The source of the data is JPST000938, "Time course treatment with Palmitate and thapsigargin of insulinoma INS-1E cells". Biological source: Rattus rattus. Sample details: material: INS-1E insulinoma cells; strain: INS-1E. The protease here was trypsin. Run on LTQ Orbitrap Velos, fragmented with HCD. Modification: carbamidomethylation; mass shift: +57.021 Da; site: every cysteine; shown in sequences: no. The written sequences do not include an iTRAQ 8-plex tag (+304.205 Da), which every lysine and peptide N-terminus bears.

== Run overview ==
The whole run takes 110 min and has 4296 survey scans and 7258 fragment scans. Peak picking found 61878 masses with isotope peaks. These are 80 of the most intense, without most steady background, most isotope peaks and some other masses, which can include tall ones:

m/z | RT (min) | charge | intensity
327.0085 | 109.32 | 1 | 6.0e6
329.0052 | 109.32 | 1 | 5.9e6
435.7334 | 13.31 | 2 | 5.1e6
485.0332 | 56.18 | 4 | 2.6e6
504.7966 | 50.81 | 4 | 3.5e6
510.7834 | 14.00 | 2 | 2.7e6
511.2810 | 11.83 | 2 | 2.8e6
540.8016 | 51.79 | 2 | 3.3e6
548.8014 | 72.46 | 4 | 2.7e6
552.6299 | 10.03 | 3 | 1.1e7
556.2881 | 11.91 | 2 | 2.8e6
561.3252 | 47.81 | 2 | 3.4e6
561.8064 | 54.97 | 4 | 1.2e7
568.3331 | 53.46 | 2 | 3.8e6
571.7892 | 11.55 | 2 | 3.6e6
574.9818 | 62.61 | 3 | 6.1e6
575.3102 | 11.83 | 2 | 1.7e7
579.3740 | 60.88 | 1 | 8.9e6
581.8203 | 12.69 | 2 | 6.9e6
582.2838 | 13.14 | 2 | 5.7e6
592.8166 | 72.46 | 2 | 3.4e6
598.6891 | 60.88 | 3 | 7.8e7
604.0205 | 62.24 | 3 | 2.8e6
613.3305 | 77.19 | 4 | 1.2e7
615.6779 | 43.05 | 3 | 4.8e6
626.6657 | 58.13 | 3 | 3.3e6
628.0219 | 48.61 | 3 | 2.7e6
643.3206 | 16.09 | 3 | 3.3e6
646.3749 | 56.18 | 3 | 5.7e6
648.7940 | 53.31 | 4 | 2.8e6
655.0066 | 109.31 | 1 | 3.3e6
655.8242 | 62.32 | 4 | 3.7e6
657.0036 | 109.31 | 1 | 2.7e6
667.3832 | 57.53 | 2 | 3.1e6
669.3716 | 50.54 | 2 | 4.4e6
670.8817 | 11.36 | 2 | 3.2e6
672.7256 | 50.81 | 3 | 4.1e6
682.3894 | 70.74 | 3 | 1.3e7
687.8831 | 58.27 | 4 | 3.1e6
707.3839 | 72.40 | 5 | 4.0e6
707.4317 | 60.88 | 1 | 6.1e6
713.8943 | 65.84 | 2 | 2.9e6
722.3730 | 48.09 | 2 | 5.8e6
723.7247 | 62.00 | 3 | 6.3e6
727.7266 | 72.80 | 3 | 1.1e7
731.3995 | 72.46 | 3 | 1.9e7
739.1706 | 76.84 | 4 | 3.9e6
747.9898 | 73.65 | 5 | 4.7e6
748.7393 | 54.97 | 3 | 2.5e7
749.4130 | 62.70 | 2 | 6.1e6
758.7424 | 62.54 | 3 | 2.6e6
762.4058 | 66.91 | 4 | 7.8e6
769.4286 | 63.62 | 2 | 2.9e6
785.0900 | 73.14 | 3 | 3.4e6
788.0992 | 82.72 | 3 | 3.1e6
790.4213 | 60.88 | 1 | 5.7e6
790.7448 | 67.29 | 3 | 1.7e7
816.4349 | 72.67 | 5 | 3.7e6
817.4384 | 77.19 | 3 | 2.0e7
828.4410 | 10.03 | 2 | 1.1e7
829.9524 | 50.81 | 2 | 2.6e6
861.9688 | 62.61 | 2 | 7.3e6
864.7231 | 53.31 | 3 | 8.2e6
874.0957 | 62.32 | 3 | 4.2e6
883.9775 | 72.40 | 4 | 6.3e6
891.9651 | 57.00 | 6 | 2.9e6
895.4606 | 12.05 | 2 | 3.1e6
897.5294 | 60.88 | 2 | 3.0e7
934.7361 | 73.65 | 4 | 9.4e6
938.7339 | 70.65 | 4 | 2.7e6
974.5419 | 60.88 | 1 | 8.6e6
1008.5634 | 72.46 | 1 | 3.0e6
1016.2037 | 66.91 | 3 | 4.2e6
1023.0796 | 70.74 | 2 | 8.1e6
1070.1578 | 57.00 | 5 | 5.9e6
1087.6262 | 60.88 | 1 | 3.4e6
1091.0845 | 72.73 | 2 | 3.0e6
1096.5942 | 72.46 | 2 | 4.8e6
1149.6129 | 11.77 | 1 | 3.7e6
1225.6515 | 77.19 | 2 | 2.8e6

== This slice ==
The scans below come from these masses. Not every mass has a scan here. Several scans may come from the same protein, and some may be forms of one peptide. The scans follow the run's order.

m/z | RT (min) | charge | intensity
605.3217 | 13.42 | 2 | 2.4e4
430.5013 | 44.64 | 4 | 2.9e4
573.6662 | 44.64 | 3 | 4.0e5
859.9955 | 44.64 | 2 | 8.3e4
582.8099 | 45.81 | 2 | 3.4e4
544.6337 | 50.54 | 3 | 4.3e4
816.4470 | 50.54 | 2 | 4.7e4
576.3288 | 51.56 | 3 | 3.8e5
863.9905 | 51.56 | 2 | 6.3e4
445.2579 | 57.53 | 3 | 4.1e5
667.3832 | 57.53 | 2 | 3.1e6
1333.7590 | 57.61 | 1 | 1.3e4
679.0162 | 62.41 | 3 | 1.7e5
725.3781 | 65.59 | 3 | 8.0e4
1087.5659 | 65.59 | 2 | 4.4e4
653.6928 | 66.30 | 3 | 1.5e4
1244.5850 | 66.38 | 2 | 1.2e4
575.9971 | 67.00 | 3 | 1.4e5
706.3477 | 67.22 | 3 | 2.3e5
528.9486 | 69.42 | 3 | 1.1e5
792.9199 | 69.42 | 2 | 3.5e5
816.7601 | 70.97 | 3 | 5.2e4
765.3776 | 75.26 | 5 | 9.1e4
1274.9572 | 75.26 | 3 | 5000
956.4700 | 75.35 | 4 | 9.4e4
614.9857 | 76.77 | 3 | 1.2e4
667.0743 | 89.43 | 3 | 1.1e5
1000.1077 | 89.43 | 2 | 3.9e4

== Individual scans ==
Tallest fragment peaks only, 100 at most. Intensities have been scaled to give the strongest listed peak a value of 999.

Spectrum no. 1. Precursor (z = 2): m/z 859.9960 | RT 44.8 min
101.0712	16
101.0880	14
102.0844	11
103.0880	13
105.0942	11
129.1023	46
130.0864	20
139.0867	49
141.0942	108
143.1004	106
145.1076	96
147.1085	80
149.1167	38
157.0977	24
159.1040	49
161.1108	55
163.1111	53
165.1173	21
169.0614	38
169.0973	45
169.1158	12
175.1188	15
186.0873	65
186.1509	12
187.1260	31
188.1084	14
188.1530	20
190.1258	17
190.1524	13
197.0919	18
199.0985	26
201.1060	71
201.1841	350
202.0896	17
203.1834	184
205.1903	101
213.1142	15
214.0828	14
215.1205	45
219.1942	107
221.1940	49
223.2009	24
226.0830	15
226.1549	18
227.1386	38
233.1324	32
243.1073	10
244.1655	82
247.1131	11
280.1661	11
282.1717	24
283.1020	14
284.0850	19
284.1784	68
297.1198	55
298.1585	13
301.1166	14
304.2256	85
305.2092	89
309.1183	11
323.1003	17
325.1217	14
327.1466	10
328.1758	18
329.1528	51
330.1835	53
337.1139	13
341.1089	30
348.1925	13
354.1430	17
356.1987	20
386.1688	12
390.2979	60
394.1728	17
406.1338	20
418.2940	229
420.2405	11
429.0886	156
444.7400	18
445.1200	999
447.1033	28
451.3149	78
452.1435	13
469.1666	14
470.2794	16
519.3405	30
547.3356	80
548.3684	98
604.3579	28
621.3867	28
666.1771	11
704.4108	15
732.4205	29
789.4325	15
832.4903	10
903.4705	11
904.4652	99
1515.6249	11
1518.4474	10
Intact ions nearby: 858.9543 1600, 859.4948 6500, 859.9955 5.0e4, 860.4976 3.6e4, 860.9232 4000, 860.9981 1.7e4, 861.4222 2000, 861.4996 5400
Possible peptides:
* LEGQGDVPAPK, probability 90%
Source protein: Protein SGT1 homolog (Sugt1, B0BN85, Rattus norvegicus)
Interpreted peaks:
- 418.2940: b1
- 904.4652: b6
- 548.3684: y2
- 305.2092: whole tag
- 547.3356: b2
- 451.3149: y1
- 390.2979: a1
- 519.3405: a2
- 732.4205: b4
- 604.3579: b3
- 101.0712: imm(Q)
- 704.4108: a4
- 789.4325: b5

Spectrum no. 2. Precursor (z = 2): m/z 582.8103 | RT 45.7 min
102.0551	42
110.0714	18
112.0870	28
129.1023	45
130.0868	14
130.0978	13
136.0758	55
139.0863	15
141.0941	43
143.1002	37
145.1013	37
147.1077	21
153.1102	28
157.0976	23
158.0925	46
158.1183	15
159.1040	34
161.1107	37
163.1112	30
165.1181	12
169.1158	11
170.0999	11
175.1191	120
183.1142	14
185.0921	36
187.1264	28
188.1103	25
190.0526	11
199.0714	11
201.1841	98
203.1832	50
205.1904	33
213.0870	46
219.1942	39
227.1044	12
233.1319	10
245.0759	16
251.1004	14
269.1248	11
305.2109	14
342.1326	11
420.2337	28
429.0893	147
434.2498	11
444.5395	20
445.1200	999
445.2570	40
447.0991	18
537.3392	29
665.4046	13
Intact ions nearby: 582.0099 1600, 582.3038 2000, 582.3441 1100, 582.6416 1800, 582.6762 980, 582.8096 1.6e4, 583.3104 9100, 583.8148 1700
Possible peptides: unknown

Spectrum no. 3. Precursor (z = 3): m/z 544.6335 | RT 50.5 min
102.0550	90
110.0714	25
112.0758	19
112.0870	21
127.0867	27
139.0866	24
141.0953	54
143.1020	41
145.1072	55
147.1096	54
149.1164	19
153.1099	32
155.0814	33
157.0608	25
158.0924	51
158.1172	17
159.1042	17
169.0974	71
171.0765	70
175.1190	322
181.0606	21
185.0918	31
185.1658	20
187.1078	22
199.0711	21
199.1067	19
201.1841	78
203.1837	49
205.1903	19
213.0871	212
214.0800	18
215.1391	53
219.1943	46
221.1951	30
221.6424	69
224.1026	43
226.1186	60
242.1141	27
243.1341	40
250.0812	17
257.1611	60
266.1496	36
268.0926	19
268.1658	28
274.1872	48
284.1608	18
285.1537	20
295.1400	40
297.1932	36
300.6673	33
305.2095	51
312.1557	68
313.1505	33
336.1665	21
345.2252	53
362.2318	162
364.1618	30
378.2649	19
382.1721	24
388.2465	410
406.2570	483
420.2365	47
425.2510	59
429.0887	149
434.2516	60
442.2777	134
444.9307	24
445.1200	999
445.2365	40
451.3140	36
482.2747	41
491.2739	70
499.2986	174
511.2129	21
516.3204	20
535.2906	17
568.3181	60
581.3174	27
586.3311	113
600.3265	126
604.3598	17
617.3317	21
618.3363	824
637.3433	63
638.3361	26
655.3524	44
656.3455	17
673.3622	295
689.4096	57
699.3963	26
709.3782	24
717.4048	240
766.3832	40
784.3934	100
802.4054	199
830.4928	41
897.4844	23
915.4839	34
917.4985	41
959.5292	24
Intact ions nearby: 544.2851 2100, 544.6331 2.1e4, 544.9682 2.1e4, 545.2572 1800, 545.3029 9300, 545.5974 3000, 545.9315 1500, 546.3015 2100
Possible peptides:
* TPDVLESSGPAVR, probability 99%
Source protein: Ribosomal protein S6 kinase (Rps6ka4, D3ZSB7, Rattus norvegicus)
Interpreted peaks:
- 618.3363: b3
- 406.2570: b1
- 175.1190: y1
- 673.3622: y7
- 717.4048: b4
- 213.0871: internal PD
- 802.4054: y8
- 499.2986: y5
- 442.2777: y4
- 600.3265: b3-H2O
- 586.3311: y6
- 784.3934: y8-H2O
- 102.0550: imm(E)
- 169.0974: internal PA
- 221.6424: y4²⁺
- 312.1557: internal PDV
- 226.1186: internal GPA
- 568.3181: y6-H2O
- 257.1611: y2-NH3
- 425.2510: y4-NH3
- 689.4096: a4
- 215.1391: internal LE-CO
- 345.2252: y3
- 305.2095: whole tag
- 158.0924: y1-NH3
- 274.1872: y2
- 655.3524: y7-H2O
- 224.1026: internal SGP-H2O
- 830.4928: b5
- 482.2747: y5-NH3
- 243.1341: internal LE
- 915.4839: y9
- 313.1505: internal SGPA
- 155.0814: internal GP
- 185.0918: internal PD-CO
- 268.1658: internal PAV
- 127.0867: internal GP-CO
- 242.1141: internal SGP
- 699.3963: b4-H2O
- 959.5292: b6
- 897.4844: y9-H2O
- 112.0870: imm(R-NH3)
- 285.1537: y6-NH3²⁺
- 378.2649: a1
- 656.3455: y7-H2O iso1

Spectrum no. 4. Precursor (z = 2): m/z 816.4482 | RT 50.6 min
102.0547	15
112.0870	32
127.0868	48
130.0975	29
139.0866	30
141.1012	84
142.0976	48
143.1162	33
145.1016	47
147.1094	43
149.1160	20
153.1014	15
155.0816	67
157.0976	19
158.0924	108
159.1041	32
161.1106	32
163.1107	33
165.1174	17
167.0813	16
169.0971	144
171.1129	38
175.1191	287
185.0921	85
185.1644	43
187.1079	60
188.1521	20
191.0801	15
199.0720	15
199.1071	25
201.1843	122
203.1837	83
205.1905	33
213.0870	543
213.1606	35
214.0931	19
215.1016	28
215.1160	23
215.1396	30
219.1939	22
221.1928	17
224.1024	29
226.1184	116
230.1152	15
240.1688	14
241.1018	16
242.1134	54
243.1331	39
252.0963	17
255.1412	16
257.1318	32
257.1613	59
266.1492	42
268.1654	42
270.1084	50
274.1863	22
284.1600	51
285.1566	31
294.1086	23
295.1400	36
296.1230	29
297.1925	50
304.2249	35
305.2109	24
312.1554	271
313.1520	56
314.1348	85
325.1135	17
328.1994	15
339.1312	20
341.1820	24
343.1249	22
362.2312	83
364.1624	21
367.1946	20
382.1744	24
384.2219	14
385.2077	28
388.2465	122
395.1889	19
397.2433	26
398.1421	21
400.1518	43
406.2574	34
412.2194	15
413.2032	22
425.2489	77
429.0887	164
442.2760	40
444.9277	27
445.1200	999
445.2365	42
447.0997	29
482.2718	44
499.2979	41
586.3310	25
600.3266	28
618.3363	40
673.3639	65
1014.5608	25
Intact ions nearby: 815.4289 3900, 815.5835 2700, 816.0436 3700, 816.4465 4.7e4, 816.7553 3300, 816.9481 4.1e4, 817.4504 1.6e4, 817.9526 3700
Same neutral mass as scan 3, at another charge and at about the same time. Recurring here: that scan's b1, b3, y1, y2, y4, y5, y6 and y7.
Possible peptides:
* TPDVLESSGPAVR, probability 99%
Source protein: Ribosomal protein S6 kinase (Rps6ka4, D3ZSB7, Rattus norvegicus)
Interpreted peaks:
- 175.1191: y1
- 158.0924: y1-NH3
- 425.2489: y4-NH3
- 673.3639: y7
- 257.1613: y2-NH3
- 482.2718: y5-NH3
- 499.2979: y5
- 618.3363: b3
- 442.2760: y4
- 406.2574: b1
- 112.0870: imm(R-NH3)
- 285.1566: y6-NH3²⁺
- 600.3266: b3-H2O
- 1014.5608: y10
- 586.3310: y6
- 305.2109: whole tag
- 274.1863: y2
- 102.0547: imm(E)
- 328.1994: y3-NH3

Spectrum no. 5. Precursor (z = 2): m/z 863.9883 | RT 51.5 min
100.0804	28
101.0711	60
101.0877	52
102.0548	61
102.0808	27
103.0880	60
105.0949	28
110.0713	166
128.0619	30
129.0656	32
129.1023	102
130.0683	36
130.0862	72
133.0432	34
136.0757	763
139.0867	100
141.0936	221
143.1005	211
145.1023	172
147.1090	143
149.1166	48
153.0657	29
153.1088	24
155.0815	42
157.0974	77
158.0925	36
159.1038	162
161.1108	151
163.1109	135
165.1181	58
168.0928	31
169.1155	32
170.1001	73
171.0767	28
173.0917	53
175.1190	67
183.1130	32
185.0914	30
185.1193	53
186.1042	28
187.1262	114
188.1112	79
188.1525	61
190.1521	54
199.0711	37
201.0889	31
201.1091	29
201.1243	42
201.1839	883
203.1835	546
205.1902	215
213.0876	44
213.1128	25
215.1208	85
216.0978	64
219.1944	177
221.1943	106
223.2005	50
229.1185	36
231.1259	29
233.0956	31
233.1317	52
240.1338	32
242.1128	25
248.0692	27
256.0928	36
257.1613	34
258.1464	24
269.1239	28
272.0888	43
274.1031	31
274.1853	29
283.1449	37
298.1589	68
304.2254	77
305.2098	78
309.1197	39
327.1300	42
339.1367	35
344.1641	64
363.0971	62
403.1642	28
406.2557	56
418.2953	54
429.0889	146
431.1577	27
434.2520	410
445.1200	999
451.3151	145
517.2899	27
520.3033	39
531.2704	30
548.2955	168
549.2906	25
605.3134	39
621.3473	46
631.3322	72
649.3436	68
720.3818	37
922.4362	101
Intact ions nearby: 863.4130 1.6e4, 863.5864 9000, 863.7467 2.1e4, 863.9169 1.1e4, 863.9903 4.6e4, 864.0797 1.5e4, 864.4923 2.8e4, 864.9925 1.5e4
Possible peptides:
* ENTASDILQK, probability 90%
Source protein: DnaJ homolog subfamily C member 11 (Dnajc11, A6IUF7, Rattus norvegicus)
Interpreted peaks:
- 434.2520: b1
- 548.2955: b2
- 451.3151: y1
- 922.4362: b6
- 305.2098: whole tag
- 631.3322: b3-H2O
- 649.3436: b3
- 102.0548: imm(E)
- 101.0711: imm(Q)
- 406.2557: a1
- 621.3473: a3
- 520.3033: a2
- 720.3818: b4
- 531.2704: b2-NH3
- 549.2906: b2 iso1

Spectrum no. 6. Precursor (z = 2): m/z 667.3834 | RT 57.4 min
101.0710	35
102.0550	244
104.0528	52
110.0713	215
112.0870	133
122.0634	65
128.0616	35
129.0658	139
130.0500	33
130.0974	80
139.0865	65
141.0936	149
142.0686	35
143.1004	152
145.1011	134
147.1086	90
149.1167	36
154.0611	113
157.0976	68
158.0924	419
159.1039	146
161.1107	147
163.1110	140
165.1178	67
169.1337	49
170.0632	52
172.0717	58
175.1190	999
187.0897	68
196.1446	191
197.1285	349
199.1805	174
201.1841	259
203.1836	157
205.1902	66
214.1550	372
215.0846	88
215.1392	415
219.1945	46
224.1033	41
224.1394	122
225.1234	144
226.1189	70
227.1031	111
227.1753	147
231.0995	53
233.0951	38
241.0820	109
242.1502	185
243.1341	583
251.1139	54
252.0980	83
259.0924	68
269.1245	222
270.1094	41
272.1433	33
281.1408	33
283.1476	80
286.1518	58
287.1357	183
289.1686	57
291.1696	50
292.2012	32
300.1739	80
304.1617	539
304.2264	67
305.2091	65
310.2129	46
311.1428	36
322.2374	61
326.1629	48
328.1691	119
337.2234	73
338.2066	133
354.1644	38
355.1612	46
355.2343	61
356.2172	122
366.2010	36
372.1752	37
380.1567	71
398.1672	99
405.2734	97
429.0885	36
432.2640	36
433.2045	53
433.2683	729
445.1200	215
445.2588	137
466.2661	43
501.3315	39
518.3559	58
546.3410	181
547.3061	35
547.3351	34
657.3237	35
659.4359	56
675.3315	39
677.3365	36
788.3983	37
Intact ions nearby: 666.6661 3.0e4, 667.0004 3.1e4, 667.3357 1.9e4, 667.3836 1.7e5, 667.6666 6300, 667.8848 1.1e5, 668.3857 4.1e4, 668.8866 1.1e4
Possible peptides:
* QILELEER, probability 98%
Source protein: Alpha-internexin (Ina, P23565, Rattus norvegicus)
Interpreted peaks:
- 175.1190: y1
- 433.2683: b1
- 304.1617: y2
- 158.0924: y1-NH3
- 102.0550: imm(E)
- 287.1357: y2-NH3
- 338.2066: internal ILE-H2O
- 112.0870: imm(R-NH3)
- 356.2172: internal ILE
- 405.2734: a1
- 305.2091: whole tag
- 286.1518: y2-H2O
- 518.3559: a2
- 659.4359: b3
- 433.2045: y3
- 675.3315: y5
- 354.1644: internal ELE-H2O
- 372.1752: internal ELE
- 788.3983: y6
- 101.0710: imm(Q)
- 657.3237: y5-H2O

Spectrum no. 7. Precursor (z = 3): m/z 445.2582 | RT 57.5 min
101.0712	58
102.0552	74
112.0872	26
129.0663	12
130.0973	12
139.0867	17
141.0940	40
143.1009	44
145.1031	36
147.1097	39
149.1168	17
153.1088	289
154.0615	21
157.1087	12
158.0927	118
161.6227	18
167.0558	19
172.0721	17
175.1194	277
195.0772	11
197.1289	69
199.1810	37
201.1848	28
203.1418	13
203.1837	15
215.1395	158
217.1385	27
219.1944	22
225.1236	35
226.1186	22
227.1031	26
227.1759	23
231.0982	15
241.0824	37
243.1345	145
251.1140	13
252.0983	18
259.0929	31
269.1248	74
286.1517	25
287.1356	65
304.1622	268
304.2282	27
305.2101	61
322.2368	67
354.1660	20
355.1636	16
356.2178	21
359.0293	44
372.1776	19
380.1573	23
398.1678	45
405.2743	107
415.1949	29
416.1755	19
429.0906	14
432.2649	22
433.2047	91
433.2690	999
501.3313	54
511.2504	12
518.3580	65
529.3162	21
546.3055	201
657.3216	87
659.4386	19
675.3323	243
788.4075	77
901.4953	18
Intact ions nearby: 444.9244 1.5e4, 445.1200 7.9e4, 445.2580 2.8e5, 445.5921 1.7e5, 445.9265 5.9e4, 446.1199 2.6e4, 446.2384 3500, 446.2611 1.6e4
The same neutral mass as scan 6, in a different charge state and at about the same time. The peaks in common include scan 6's b1, b3, y1, y2, y3, y5 and y6.
Possible peptides:
* QILELEER, probability 99%
Source protein: Alpha-internexin (Ina, P23565, Rattus norvegicus)
Interpreted peaks:
- 433.2690: b1
- 175.1194: y1
- 304.1622: y2
- 675.3323: y5
- 215.1395: internal LE-CO
- 243.1345: internal LE
- 158.0927: y1-NH3
- 405.2743: a1
- 433.2047: y3
- 657.3216: y5-H2O
- 788.4075: y6
- 102.0552: imm(E)
- 287.1356: y2-NH3
- 518.3580: a2
- 305.2101: whole tag
- 101.0712: imm(Q)
- 241.0824: internal EE-H2O
- 199.1810: internal IL-CO
- 225.1236: internal LE-H2O
- 259.0929: internal EE
- 415.1949: y3-H2O
- 112.0872: imm(R-NH3)
- 286.1517: y2-H2O
- 227.1759: internal IL
- 356.2178: internal ILE
- 354.1660: internal ELE-H2O
- 416.1755: y3-NH3
- 372.1776: internal ELE
- 659.4386: b3
- 901.4953: y7
- 231.0982: internal EE-CO
- 157.1087: y1-H2O

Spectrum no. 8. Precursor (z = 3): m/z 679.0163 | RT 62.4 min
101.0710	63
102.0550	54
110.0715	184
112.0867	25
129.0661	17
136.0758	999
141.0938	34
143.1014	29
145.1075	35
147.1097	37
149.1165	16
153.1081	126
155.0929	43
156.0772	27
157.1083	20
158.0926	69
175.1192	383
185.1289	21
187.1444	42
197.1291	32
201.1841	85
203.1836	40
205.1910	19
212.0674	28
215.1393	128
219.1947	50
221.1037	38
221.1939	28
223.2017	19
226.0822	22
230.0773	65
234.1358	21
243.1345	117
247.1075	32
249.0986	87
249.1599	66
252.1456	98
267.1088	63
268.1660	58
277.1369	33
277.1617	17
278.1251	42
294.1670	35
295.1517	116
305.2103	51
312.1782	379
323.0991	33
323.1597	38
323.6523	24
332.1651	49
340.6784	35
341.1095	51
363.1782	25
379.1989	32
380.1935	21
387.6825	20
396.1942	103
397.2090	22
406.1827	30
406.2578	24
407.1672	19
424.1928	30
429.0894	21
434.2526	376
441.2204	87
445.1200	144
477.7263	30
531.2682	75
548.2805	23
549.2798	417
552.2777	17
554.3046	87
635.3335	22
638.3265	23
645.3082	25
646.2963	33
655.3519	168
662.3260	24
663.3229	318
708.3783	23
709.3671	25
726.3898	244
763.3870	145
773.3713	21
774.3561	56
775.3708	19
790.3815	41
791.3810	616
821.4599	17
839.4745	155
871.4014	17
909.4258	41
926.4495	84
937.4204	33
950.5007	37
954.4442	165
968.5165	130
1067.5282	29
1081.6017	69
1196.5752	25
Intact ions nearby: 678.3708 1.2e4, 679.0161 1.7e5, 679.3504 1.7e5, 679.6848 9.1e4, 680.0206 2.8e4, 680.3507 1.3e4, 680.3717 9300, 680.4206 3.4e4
Possible peptides:
* EDNQYLELATLEHR, probability 99%
Source protein: Mitochondrial potassium channel (Ccdc51, Q5PPN7, Rattus norvegicus)
Interpreted peaks:
- 136.0758: imm(Y)
- 791.3810: b4
- 549.2798: b2
- 175.1192: y1
- 312.1782: y2
- 434.2526: b1
- 663.3229: b3
- 726.3898: y6
- 110.0715: imm(H)
- 655.3519: y5
- 954.4442: b5
- 839.4745: y7
- 763.3870: a4
- 968.5165: y8
- 215.1393: internal TL
- 243.1345: internal LE
- 295.1517: y2-NH3
- 441.2204: y3
- 249.0986: internal EH-H2O
- 554.3046: y4
- 926.4495: a5
- 531.2682: b2-H2O
- 158.0926: y1-NH3
- 1081.6017: y9
- 230.0773: internal DN
- 267.1088: internal EH
- 101.0710: imm(Q)
- 774.3561: b4-NH3
- 102.0550: imm(E)
- 305.2103: whole tag
- 187.1444: internal TL-CO
- 950.5007: y8-H2O
- 294.1670: y2-H2O
- 646.2963: b3-NH3
- 937.4204: b5-NH3
- 197.1291: internal TL-H2O
- 424.1928: y3-NH3
- 1067.5282: b6
- 1196.5752: b7
- 645.3082: b3-H2O
- 709.3671: y6-NH3
- 112.0867: imm(R-NH3)
- 406.2578: a1
- 638.3265: y5-NH3
- 708.3783: y6-H2O
- 635.3335: a3
- 185.1289: internal LA
- 773.3713: b4-H2O
- 380.1935: internal LEH
- 157.1083: y1-H2O
- 775.3708: b4-NH3 iso1
- 821.4599: y7-H2O

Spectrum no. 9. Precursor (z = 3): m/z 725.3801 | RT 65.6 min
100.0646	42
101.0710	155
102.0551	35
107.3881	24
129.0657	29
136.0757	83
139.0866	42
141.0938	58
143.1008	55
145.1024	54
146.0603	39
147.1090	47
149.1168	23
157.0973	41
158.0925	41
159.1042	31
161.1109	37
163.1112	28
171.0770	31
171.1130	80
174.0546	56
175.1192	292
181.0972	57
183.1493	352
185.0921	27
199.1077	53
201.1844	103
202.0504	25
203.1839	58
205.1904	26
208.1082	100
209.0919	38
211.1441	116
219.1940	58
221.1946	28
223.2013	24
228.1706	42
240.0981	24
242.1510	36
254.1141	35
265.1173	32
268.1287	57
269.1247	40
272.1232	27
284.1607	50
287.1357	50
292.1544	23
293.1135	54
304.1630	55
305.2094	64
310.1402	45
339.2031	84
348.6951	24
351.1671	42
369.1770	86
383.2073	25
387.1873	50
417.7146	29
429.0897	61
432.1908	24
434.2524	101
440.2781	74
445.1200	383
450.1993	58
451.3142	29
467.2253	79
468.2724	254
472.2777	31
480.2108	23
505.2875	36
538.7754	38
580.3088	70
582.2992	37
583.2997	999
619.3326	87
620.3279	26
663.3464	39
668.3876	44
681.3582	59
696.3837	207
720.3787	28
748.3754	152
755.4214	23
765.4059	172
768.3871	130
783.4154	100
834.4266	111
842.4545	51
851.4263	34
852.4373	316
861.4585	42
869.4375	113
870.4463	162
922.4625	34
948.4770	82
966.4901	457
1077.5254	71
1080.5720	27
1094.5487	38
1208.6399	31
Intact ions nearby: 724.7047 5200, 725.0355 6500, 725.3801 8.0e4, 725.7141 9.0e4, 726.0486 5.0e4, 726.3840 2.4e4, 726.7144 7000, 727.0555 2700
Possible peptides:
* YDLSSPIQPTSTLYER, probability 99%
Source protein: Transmembrane protein 214 (Tmem214, A1L1L2, Rattus norvegicus)
Interpreted peaks:
- 583.2997: b2
- 966.4901: y8
- 183.1493: internal PI-CO
- 852.4373: b5-H2O
- 175.1192: y1
- 468.2724: b1
- 696.3837: b3
- 765.4059: b4-H2O
- 870.4463: b5
- 101.0710: imm(Q)
- 768.3871: y6
- 211.1441: internal PI
- 869.4375: y7
- 783.4154: b4
- 339.2031: internal PIQ
- 136.0757: imm(Y)
- 948.4770: y8-H2O
- 171.1130: internal PT-CO
- 467.2253: y3
- 440.2781: a1
- 1077.5254: y9-NH3
- 580.3088: y4
- 305.2094: whole tag
- 681.3582: y5
- 450.1993: y3-NH3
- 181.0972: internal PT-H2O
- 304.1630: y2
- 293.1135: internal YE
- 199.1077: internal PT
- 842.4545: a5
- 287.1357: y2-NH3
- 387.1873: internal PTST
- 668.3876: a3
- 158.0925: y1-NH3
- 157.0973: internal SP-CO
- 663.3464: y5-H2O
- 1094.5487: y9
- 538.7754: y9-H2O²⁺
- 242.1510: internal IQ
- 254.1141: internal SSP-H2O
- 102.0551: imm(E)
- 851.4263: y7-H2O
- 265.1173: internal YE-CO
- 1208.6399: b8
- 1080.5720: b7
- 185.0921: internal SP
- 272.1232: internal SSP
- 755.4214: a4

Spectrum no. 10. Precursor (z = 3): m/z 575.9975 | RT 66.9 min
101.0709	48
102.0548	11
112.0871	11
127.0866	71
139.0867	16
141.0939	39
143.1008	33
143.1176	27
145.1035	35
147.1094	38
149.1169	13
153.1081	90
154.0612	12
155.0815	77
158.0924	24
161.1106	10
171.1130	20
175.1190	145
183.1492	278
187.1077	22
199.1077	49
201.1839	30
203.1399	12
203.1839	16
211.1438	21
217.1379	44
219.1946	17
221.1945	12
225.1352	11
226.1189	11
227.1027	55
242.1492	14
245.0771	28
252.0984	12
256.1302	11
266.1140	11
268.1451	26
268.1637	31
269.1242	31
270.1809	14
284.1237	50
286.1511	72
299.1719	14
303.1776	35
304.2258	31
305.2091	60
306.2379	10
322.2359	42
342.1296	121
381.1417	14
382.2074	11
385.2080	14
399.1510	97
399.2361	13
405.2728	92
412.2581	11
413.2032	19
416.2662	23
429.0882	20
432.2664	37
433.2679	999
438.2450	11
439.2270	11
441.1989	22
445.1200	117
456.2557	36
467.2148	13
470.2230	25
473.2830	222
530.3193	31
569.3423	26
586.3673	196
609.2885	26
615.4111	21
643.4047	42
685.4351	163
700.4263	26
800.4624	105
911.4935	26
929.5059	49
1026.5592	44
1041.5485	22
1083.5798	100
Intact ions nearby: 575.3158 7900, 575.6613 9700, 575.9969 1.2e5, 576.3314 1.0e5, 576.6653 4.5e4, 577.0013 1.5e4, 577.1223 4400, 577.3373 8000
Possible peptides:
* QPIGPEDVLGLQR, probability 99%
Source protein: Protein unc-119 homolog A (Unc119, Q62885, Rattus norvegicus)
Interpreted peaks:
- 433.2679: b1
- 183.1492: internal PI-CO
- 473.2830: y4
- 586.3673: y5
- 685.4351: y6
- 175.1190: y1
- 342.1296: internal PED
- 800.4624: y7
- 1083.5798: y10
- 399.1510: internal GPED
- 405.2728: a1
- 155.0815: internal GP
- 286.1511: y2-NH3
- 127.0866: internal GP-CO
- 305.2091: whole tag
- 227.1027: internal PE
- 284.1237: internal GPE
- 199.1077: internal PE-CO
- 929.5059: y8
- 101.0709: imm(Q)
- 1026.5592: y9
- 643.4047: b3
- 456.2557: y4-NH3
- 303.1776: y2
- 268.1637: internal PIG
- 530.3193: b2
- 245.0771: internal ED
- 143.1176: internal IG-CO
- 609.2885: internal PIGPED
- 911.4935: y8-H2O
- 700.4263: b4
- 569.3423: y5-NH3
- 158.0924: y1-NH3
- 416.2662: y3
- 1041.5485: b7
- 441.1989: internal PEDV
- 211.1438: internal PI
- 615.4111: a3
- 171.1130: internal IG
- 299.1719: internal GLQ
- 385.2080: internal DVLG
- 270.1809: internal VLG
- 242.1492: internal LQ
- 399.2361: y3-NH3
- 412.2581: internal LGLQ
- 102.0548: imm(E)
- 112.0871: imm(R-NH3)
- 266.1140: internal GPE-H2O

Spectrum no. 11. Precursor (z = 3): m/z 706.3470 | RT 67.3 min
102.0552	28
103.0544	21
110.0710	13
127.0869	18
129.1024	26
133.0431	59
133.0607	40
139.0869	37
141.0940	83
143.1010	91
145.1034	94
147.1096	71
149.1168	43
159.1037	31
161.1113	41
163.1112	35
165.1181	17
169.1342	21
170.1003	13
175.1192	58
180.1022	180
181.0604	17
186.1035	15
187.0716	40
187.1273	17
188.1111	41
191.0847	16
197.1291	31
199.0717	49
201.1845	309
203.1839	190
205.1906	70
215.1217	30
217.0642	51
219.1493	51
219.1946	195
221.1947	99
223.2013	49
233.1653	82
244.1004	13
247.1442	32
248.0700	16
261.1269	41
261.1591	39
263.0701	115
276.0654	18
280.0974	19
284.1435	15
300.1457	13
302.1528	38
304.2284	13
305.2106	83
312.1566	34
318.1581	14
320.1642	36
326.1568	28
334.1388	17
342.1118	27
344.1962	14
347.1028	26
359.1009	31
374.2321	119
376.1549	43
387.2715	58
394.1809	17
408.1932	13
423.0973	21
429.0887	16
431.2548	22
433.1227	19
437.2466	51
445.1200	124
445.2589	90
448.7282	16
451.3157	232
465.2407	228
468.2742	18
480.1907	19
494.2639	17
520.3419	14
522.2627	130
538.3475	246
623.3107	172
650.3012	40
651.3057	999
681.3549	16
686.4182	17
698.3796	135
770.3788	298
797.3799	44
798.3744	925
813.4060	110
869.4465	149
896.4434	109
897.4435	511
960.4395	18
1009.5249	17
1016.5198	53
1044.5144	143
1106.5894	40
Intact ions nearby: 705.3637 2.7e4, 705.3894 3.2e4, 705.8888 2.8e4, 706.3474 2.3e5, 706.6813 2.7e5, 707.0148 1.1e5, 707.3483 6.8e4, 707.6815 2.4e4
Possible peptides:
* CGEFVFLM[Oxidation]DCSK, probability 99%
Source protein: von Willebrand factor A domain-containing protein 5A (Vwa5al1, D4A1U8, Rattus norvegicus)
Interpreted peaks:
- 651.3057: b3
- 798.3744: b4
- 897.4435: b5
- 770.3788: a4
- 538.3475: y2
- 451.3157: y1
- 465.2407: b1
- 623.3107: a3
- 869.4465: a5
- 1044.5144: b6
- 698.3796: y3
- 522.2627: b2
- 263.0701: internal M[Oxidation]D
- 813.4060: y4
- 896.4434: y5-CH4SO
- 305.2106: whole tag
- 233.1653: internal FL-CO
- 133.0431: imm(C(cam))
- 1016.5198: a6
- 437.2466: a1
- 219.1493: internal FV-CO
- 376.1549: internal LM[Oxidation]D
- 261.1269: internal LM[Oxidation]
- 187.0716: internal GE
- 261.1591: internal FL
- 247.1442: internal FV
- 102.0552: imm(E)
- 423.0973: internal M[Oxidation]DC
- 276.0654: internal DC
- 960.4395: y5
- 334.1388: internal GEF
- 494.2639: a2
- 1009.5249: y6-CH4SO
- 248.0700: internal CS
- 681.3549: y3-NH3
- 520.3419: y2-H2O
- 408.1932: internal FLM[Oxidation]

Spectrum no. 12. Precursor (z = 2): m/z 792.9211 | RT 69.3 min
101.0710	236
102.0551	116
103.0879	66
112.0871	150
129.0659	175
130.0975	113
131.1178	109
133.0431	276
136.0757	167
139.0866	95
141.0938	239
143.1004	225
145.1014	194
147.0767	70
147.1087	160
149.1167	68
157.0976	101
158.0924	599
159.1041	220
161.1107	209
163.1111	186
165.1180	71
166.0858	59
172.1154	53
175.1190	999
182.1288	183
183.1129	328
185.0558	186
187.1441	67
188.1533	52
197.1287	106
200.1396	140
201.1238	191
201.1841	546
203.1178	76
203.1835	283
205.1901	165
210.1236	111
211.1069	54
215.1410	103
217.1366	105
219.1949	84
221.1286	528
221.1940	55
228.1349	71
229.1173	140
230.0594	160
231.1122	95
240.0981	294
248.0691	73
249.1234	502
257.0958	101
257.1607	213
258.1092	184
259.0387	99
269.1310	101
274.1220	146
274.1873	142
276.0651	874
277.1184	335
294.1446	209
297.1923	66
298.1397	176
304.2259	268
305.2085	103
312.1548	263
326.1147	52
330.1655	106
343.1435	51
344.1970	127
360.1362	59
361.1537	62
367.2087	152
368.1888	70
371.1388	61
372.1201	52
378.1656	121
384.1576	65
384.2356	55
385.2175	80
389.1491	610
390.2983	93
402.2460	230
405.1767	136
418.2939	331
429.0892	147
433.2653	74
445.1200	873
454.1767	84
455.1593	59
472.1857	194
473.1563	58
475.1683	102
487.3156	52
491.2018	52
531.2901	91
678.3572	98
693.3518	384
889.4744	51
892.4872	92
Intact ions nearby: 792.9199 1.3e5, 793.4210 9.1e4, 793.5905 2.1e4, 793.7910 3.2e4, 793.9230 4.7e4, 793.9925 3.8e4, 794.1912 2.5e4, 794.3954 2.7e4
Possible peptides:
* LCDLTFEQVR, probability 99%
Source protein: Glycerophosphodiester phosphodiesterase 1 (Gde1, Q9JL55, Rattus norvegicus)
Interpreted peaks:
- 175.1190: y1
- 158.0924: y1-NH3
- 693.3518: b3
- 418.2939: b1
- 133.0431: imm(C(cam))
- 101.0710: imm(Q)
- 402.2460: y3
- 257.1607: y2-NH3
- 112.0871: imm(R-NH3)
- 274.1873: y2
- 102.0551: imm(E)
- 305.2085: whole tag
- 678.3572: y5
- 390.2983: a1
- 892.4872: y7
- 531.2901: y4
- 385.2175: y3-NH3
- 384.2356: y3-H2O
- 889.4744: b5-H2O

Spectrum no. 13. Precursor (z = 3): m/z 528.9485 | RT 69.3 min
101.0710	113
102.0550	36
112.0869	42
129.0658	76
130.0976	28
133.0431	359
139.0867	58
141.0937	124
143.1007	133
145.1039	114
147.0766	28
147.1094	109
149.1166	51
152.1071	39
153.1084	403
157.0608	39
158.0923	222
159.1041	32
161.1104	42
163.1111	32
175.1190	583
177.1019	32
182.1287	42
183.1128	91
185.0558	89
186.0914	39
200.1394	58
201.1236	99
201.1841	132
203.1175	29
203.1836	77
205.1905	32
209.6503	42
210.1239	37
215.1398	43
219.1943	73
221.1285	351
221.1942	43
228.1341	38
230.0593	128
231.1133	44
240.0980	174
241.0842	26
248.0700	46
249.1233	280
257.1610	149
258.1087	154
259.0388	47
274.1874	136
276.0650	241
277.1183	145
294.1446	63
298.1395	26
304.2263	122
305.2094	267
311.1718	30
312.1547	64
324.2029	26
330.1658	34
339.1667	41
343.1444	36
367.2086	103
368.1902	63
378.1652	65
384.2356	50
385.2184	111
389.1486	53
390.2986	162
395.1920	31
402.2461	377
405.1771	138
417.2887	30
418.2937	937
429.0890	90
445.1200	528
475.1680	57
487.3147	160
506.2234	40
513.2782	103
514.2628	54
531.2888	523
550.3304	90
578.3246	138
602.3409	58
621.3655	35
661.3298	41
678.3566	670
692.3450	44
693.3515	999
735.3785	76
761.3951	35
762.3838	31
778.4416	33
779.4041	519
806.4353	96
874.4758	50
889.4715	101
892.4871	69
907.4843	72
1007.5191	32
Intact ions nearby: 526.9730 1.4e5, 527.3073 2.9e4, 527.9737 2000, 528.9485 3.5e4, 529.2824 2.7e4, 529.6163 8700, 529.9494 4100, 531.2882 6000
Same neutral mass as scan 12, at another charge and at about the same time. Recurring here: scan 12's b1, b3, y1, y2, y3, y4, y5 and y7.
Possible peptides:
* LCDLTFEQVR, probability 99%
Source protein: Glycerophosphodiester phosphodiesterase 1 (Gde1, Q9JL55, Rattus norvegicus)
Interpreted peaks:
- 693.3515: b3
- 418.2937: b1
- 678.3566: y5
- 175.1190: y1
- 531.2888: y4
- 779.4041: y6
- 402.2461: y3
- 133.0431: imm(C(cam))
- 221.1285: internal TF-CO
- 249.1233: internal TF
- 305.2094: whole tag
- 276.0650: internal CD
- 158.0923: y1-NH3
- 240.0980: internal EQ-H2O
- 390.2986: a1
- 258.1087: internal EQ
- 257.1610: y2-NH3
- 277.1183: internal FE
- 405.1771: internal FEQ
- 578.3246: b2
- 274.1874: y2
- 101.0710: imm(Q)
- 385.2184: y3-NH3
- 513.2782: y4-H2O
- 889.4715: b5-H2O
- 806.4353: b4
- 550.3304: a2
- 907.4843: b5
- 892.4871: y7
- 378.1652: internal TFE
- 312.1547: internal DLT-H2O
- 200.1394: internal QV-CO
- 514.2628: y4-NH3
- 389.1486: internal CDL
- 874.4758: y7-H2O
- 384.2356: y3-H2O
- 248.0700: internal CD-CO
- 231.1133: internal TF-H2O
- 215.1398: internal LT
- 112.0869: imm(R-NH3)
- 661.3298: y5-NH3
- 506.2234: internal TFEQ
- 228.1341: internal QV
- 102.0550: imm(E)
- 761.3951: y6-H2O
- 330.1658: internal DLT
- 778.4416: a4
- 1007.5191: y8
- 762.3838: y6-NH3

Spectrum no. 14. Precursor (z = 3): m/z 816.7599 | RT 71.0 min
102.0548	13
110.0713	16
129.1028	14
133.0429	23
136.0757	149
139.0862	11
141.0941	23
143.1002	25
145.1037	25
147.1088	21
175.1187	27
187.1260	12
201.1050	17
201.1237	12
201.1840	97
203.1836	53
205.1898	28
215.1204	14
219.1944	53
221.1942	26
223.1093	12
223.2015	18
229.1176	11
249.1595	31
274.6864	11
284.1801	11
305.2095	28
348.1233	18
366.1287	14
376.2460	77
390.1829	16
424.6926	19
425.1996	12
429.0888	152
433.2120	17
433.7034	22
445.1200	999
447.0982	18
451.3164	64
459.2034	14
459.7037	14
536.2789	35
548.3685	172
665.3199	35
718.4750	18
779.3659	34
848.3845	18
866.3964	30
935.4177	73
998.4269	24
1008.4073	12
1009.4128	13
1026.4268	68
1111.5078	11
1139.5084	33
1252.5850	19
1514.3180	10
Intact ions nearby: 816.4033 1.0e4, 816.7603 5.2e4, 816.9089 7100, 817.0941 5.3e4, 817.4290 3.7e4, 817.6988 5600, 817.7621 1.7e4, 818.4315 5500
Possible peptides:
* ACENSCILYSDLGLPK, probability 99%
Source protein: B-cell translocation gene 3, isoform CRA_c (Btg3, A6JL37, Rattus norvegicus)
Interpreted peaks:
- 548.3685: y2
- 136.0757: imm(Y)
- 376.2460: b1
- 1026.4268: b6
- 451.3164: y1
- 665.3199: b3
- 536.2789: b2
- 779.3659: b4
- 1139.5084: b7
- 866.3964: b5
- 305.2095: whole tag
- 998.4269: a6
- 133.0429: imm(C(cam))
- 1252.5850: b8
- 348.1233: internal YSD-H2O
- 718.4750: y4
- 848.3845: b5-H2O
- 366.1287: internal YSD
- 102.0548: imm(E)
- 1009.4128: b6-H2O iso1
- 1008.4073: b6-H2O
- 274.6864: y2²⁺
- 1111.5078: a7

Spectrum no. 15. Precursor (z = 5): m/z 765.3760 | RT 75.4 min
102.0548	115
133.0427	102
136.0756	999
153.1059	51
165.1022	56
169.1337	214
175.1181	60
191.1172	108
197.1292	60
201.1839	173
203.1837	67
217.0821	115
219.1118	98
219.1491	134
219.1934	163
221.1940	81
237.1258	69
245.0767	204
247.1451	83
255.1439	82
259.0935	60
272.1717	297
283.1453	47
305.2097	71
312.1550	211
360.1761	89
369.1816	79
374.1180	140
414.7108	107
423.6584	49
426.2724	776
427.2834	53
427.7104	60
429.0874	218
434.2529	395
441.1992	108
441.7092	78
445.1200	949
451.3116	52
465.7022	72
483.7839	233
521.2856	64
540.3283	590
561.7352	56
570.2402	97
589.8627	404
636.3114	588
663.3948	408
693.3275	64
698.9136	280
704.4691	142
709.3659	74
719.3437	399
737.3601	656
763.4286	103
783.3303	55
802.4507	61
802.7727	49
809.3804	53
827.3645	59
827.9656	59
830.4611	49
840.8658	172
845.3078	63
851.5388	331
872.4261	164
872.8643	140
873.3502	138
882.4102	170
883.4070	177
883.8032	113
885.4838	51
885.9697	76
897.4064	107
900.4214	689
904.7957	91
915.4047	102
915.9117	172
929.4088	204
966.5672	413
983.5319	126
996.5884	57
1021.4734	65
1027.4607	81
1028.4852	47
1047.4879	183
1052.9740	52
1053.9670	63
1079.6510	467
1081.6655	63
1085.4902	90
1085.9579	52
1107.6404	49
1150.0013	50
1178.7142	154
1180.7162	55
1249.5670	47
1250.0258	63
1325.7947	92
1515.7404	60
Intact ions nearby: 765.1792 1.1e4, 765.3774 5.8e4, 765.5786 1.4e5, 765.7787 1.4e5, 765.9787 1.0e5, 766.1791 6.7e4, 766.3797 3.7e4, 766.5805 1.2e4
Possible peptides:
* ESDTYFCM[Oxidation]SM[Oxidation]RLPVDEEAFVIDFKPR, probability 99%
Source protein: Peptidylglycine alpha-amidating monooxygenase (Pam, P14925, Rattus norvegicus)
Interpreted peaks:
- 136.0756: imm(Y)
- 426.2724: y4²⁺
- 900.4214: b5
- 737.3601: b4
- 540.3283: y6²⁺
- 636.3114: b3
- 1079.6510: y6
- 966.5672: y5
- 663.3948: y8²⁺
- 589.8627: y7²⁺
- 719.3437: b4-H2O
- 434.2529: b1
- 851.5388: y4
- 272.1717: y2
- 698.9136: y9²⁺
- 483.7839: y5²⁺
- 169.1337: internal PV-CO
- 312.1550: internal PVD
- 245.0767: internal DE
- 929.4088: b12²⁺
- 1047.4879: b6
- 883.4070: b5-H2O iso1
- 882.4102: b5-H2O
- 872.4261: a5
- 1178.7142: y7
- 704.4691: y3
- 374.1180: internal DEE
- 872.8643: b11²⁺
- 219.1491: internal FV-CO
- 983.5319: y14²⁺
- 102.0548: imm(E)
- 217.0821: internal DT
- 191.1172: internal AF-CO
- 441.1992: internal PVDE
- 763.4286: y10²⁺
- 133.0427: imm(C(cam))
- 219.1118: internal AF
- 570.2402: internal PVDEE
- 1325.7947: y8
- 247.1451: internal FV
- 255.1439: y2-NH3
- 1027.4607: b14²⁺
- 709.3659: a4
- 305.2097: whole tag
- 521.2856: b2
- 197.1292: internal PV
- 259.0935: internal EE
- 175.1181: y1
- 827.9656: y11²⁺

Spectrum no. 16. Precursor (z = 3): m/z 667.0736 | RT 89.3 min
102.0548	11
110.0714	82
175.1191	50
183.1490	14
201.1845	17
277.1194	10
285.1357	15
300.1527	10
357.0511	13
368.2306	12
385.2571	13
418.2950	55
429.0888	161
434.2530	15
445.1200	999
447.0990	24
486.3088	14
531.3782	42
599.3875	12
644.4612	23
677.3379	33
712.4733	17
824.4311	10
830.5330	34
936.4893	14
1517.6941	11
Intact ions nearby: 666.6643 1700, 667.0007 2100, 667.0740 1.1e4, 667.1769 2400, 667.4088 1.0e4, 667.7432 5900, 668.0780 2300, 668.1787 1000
Possible peptides:
* LLLADLGGTELLTPLR, probability 99%
Source protein: von Willebrand factor A domain-containing protein 5A (Vwa5al1, D4A1U8, Rattus norvegicus)
Interpreted peaks:
- 418.2950: b1
- 175.1191: y1
- 531.3782: b2
- 830.5330: b5
- 644.4612: b3
- 712.4733: y6
- 486.3088: y4
- 385.2571: y3
- 368.2306: y3-NH3
- 599.3875: y5
- 102.0548: imm(E)

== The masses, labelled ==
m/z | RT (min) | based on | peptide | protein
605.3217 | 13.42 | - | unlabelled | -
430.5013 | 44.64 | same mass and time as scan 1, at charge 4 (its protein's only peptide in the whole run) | LEGQGDVPAPK | Sugt1 (rests on one peptide)
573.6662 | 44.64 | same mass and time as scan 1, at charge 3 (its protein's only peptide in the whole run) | LEGQGDVPAPK | Sugt1 (rests on one peptide)
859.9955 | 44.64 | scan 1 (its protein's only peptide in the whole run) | LEGQGDVPAPK | Sugt1 (rests on one peptide)
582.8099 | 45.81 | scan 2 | unlabelled | -
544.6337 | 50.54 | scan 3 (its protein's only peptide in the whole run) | TPDVLESSGPAVR | Rps6ka4 (rests on one peptide)
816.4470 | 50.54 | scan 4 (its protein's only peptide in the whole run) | TPDVLESSGPAVR | Rps6ka4 (rests on one peptide)
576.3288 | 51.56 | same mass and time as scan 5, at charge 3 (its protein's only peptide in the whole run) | ENTASDILQK | Dnajc11 (rests on one peptide)
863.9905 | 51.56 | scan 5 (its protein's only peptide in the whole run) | ENTASDILQK | Dnajc11 (rests on one peptide)
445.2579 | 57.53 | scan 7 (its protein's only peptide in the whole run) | QILELEER | Ina (rests on one peptide)
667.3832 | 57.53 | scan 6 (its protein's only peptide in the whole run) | QILELEER | Ina (rests on one peptide)
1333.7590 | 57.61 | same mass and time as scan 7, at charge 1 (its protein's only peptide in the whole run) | QILELEER | Ina (rests on one peptide)
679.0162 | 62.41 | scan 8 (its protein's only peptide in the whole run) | EDNQYLELATLEHR | Ccdc51 (rests on one peptide)
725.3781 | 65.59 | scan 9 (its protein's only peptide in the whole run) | YDLSSPIQPTSTLYER | Tmem214 (rests on one peptide)
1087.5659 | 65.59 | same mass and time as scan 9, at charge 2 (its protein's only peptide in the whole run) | YDLSSPIQPTSTLYER | Tmem214 (rests on one peptide)
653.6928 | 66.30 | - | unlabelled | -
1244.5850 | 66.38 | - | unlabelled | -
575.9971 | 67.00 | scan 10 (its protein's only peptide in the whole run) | QPIGPEDVLGLQR | Unc119 (rests on one peptide)
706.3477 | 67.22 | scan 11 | CGEFVFLM[Oxidation]DCSK | Vwa5al1
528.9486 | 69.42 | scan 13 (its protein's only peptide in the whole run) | LCDLTFEQVR | Gde1 (rests on one peptide)
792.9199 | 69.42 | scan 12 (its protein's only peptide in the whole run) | LCDLTFEQVR | Gde1 (rests on one peptide)
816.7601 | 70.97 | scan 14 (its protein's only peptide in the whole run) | ACENSCILYSDLGLPK | Btg3 (rests on one peptide)
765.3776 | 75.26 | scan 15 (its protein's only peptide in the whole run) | ESDTYFCM[Oxidation]SM[Oxidation]RLPVDEEAFVIDFKPR | Pam (rests on one peptide)
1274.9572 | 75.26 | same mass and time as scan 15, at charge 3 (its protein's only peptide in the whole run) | ESDTYFCM[Oxidation]SM[Oxidation]RLPVDEEAFVIDFKPR | Pam (rests on one peptide)
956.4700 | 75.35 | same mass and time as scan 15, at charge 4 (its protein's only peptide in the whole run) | ESDTYFCM[Oxidation]SM[Oxidation]RLPVDEEAFVIDFKPR | Pam (rests on one peptide)
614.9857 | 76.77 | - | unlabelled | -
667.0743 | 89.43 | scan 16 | LLLADLGGTELLTPLR | Vwa5al1
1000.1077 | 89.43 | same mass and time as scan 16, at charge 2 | LLLADLGGTELLTPLR | Vwa5al1

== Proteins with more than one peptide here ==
- Scans 11 and 16: 2 peptides of von Willebrand factor A domain-containing protein 5A (Vwa5al1, D4A1U8, Rattus norvegicus). These scans cover residues 396-407 and 476-491 of its 915 residues.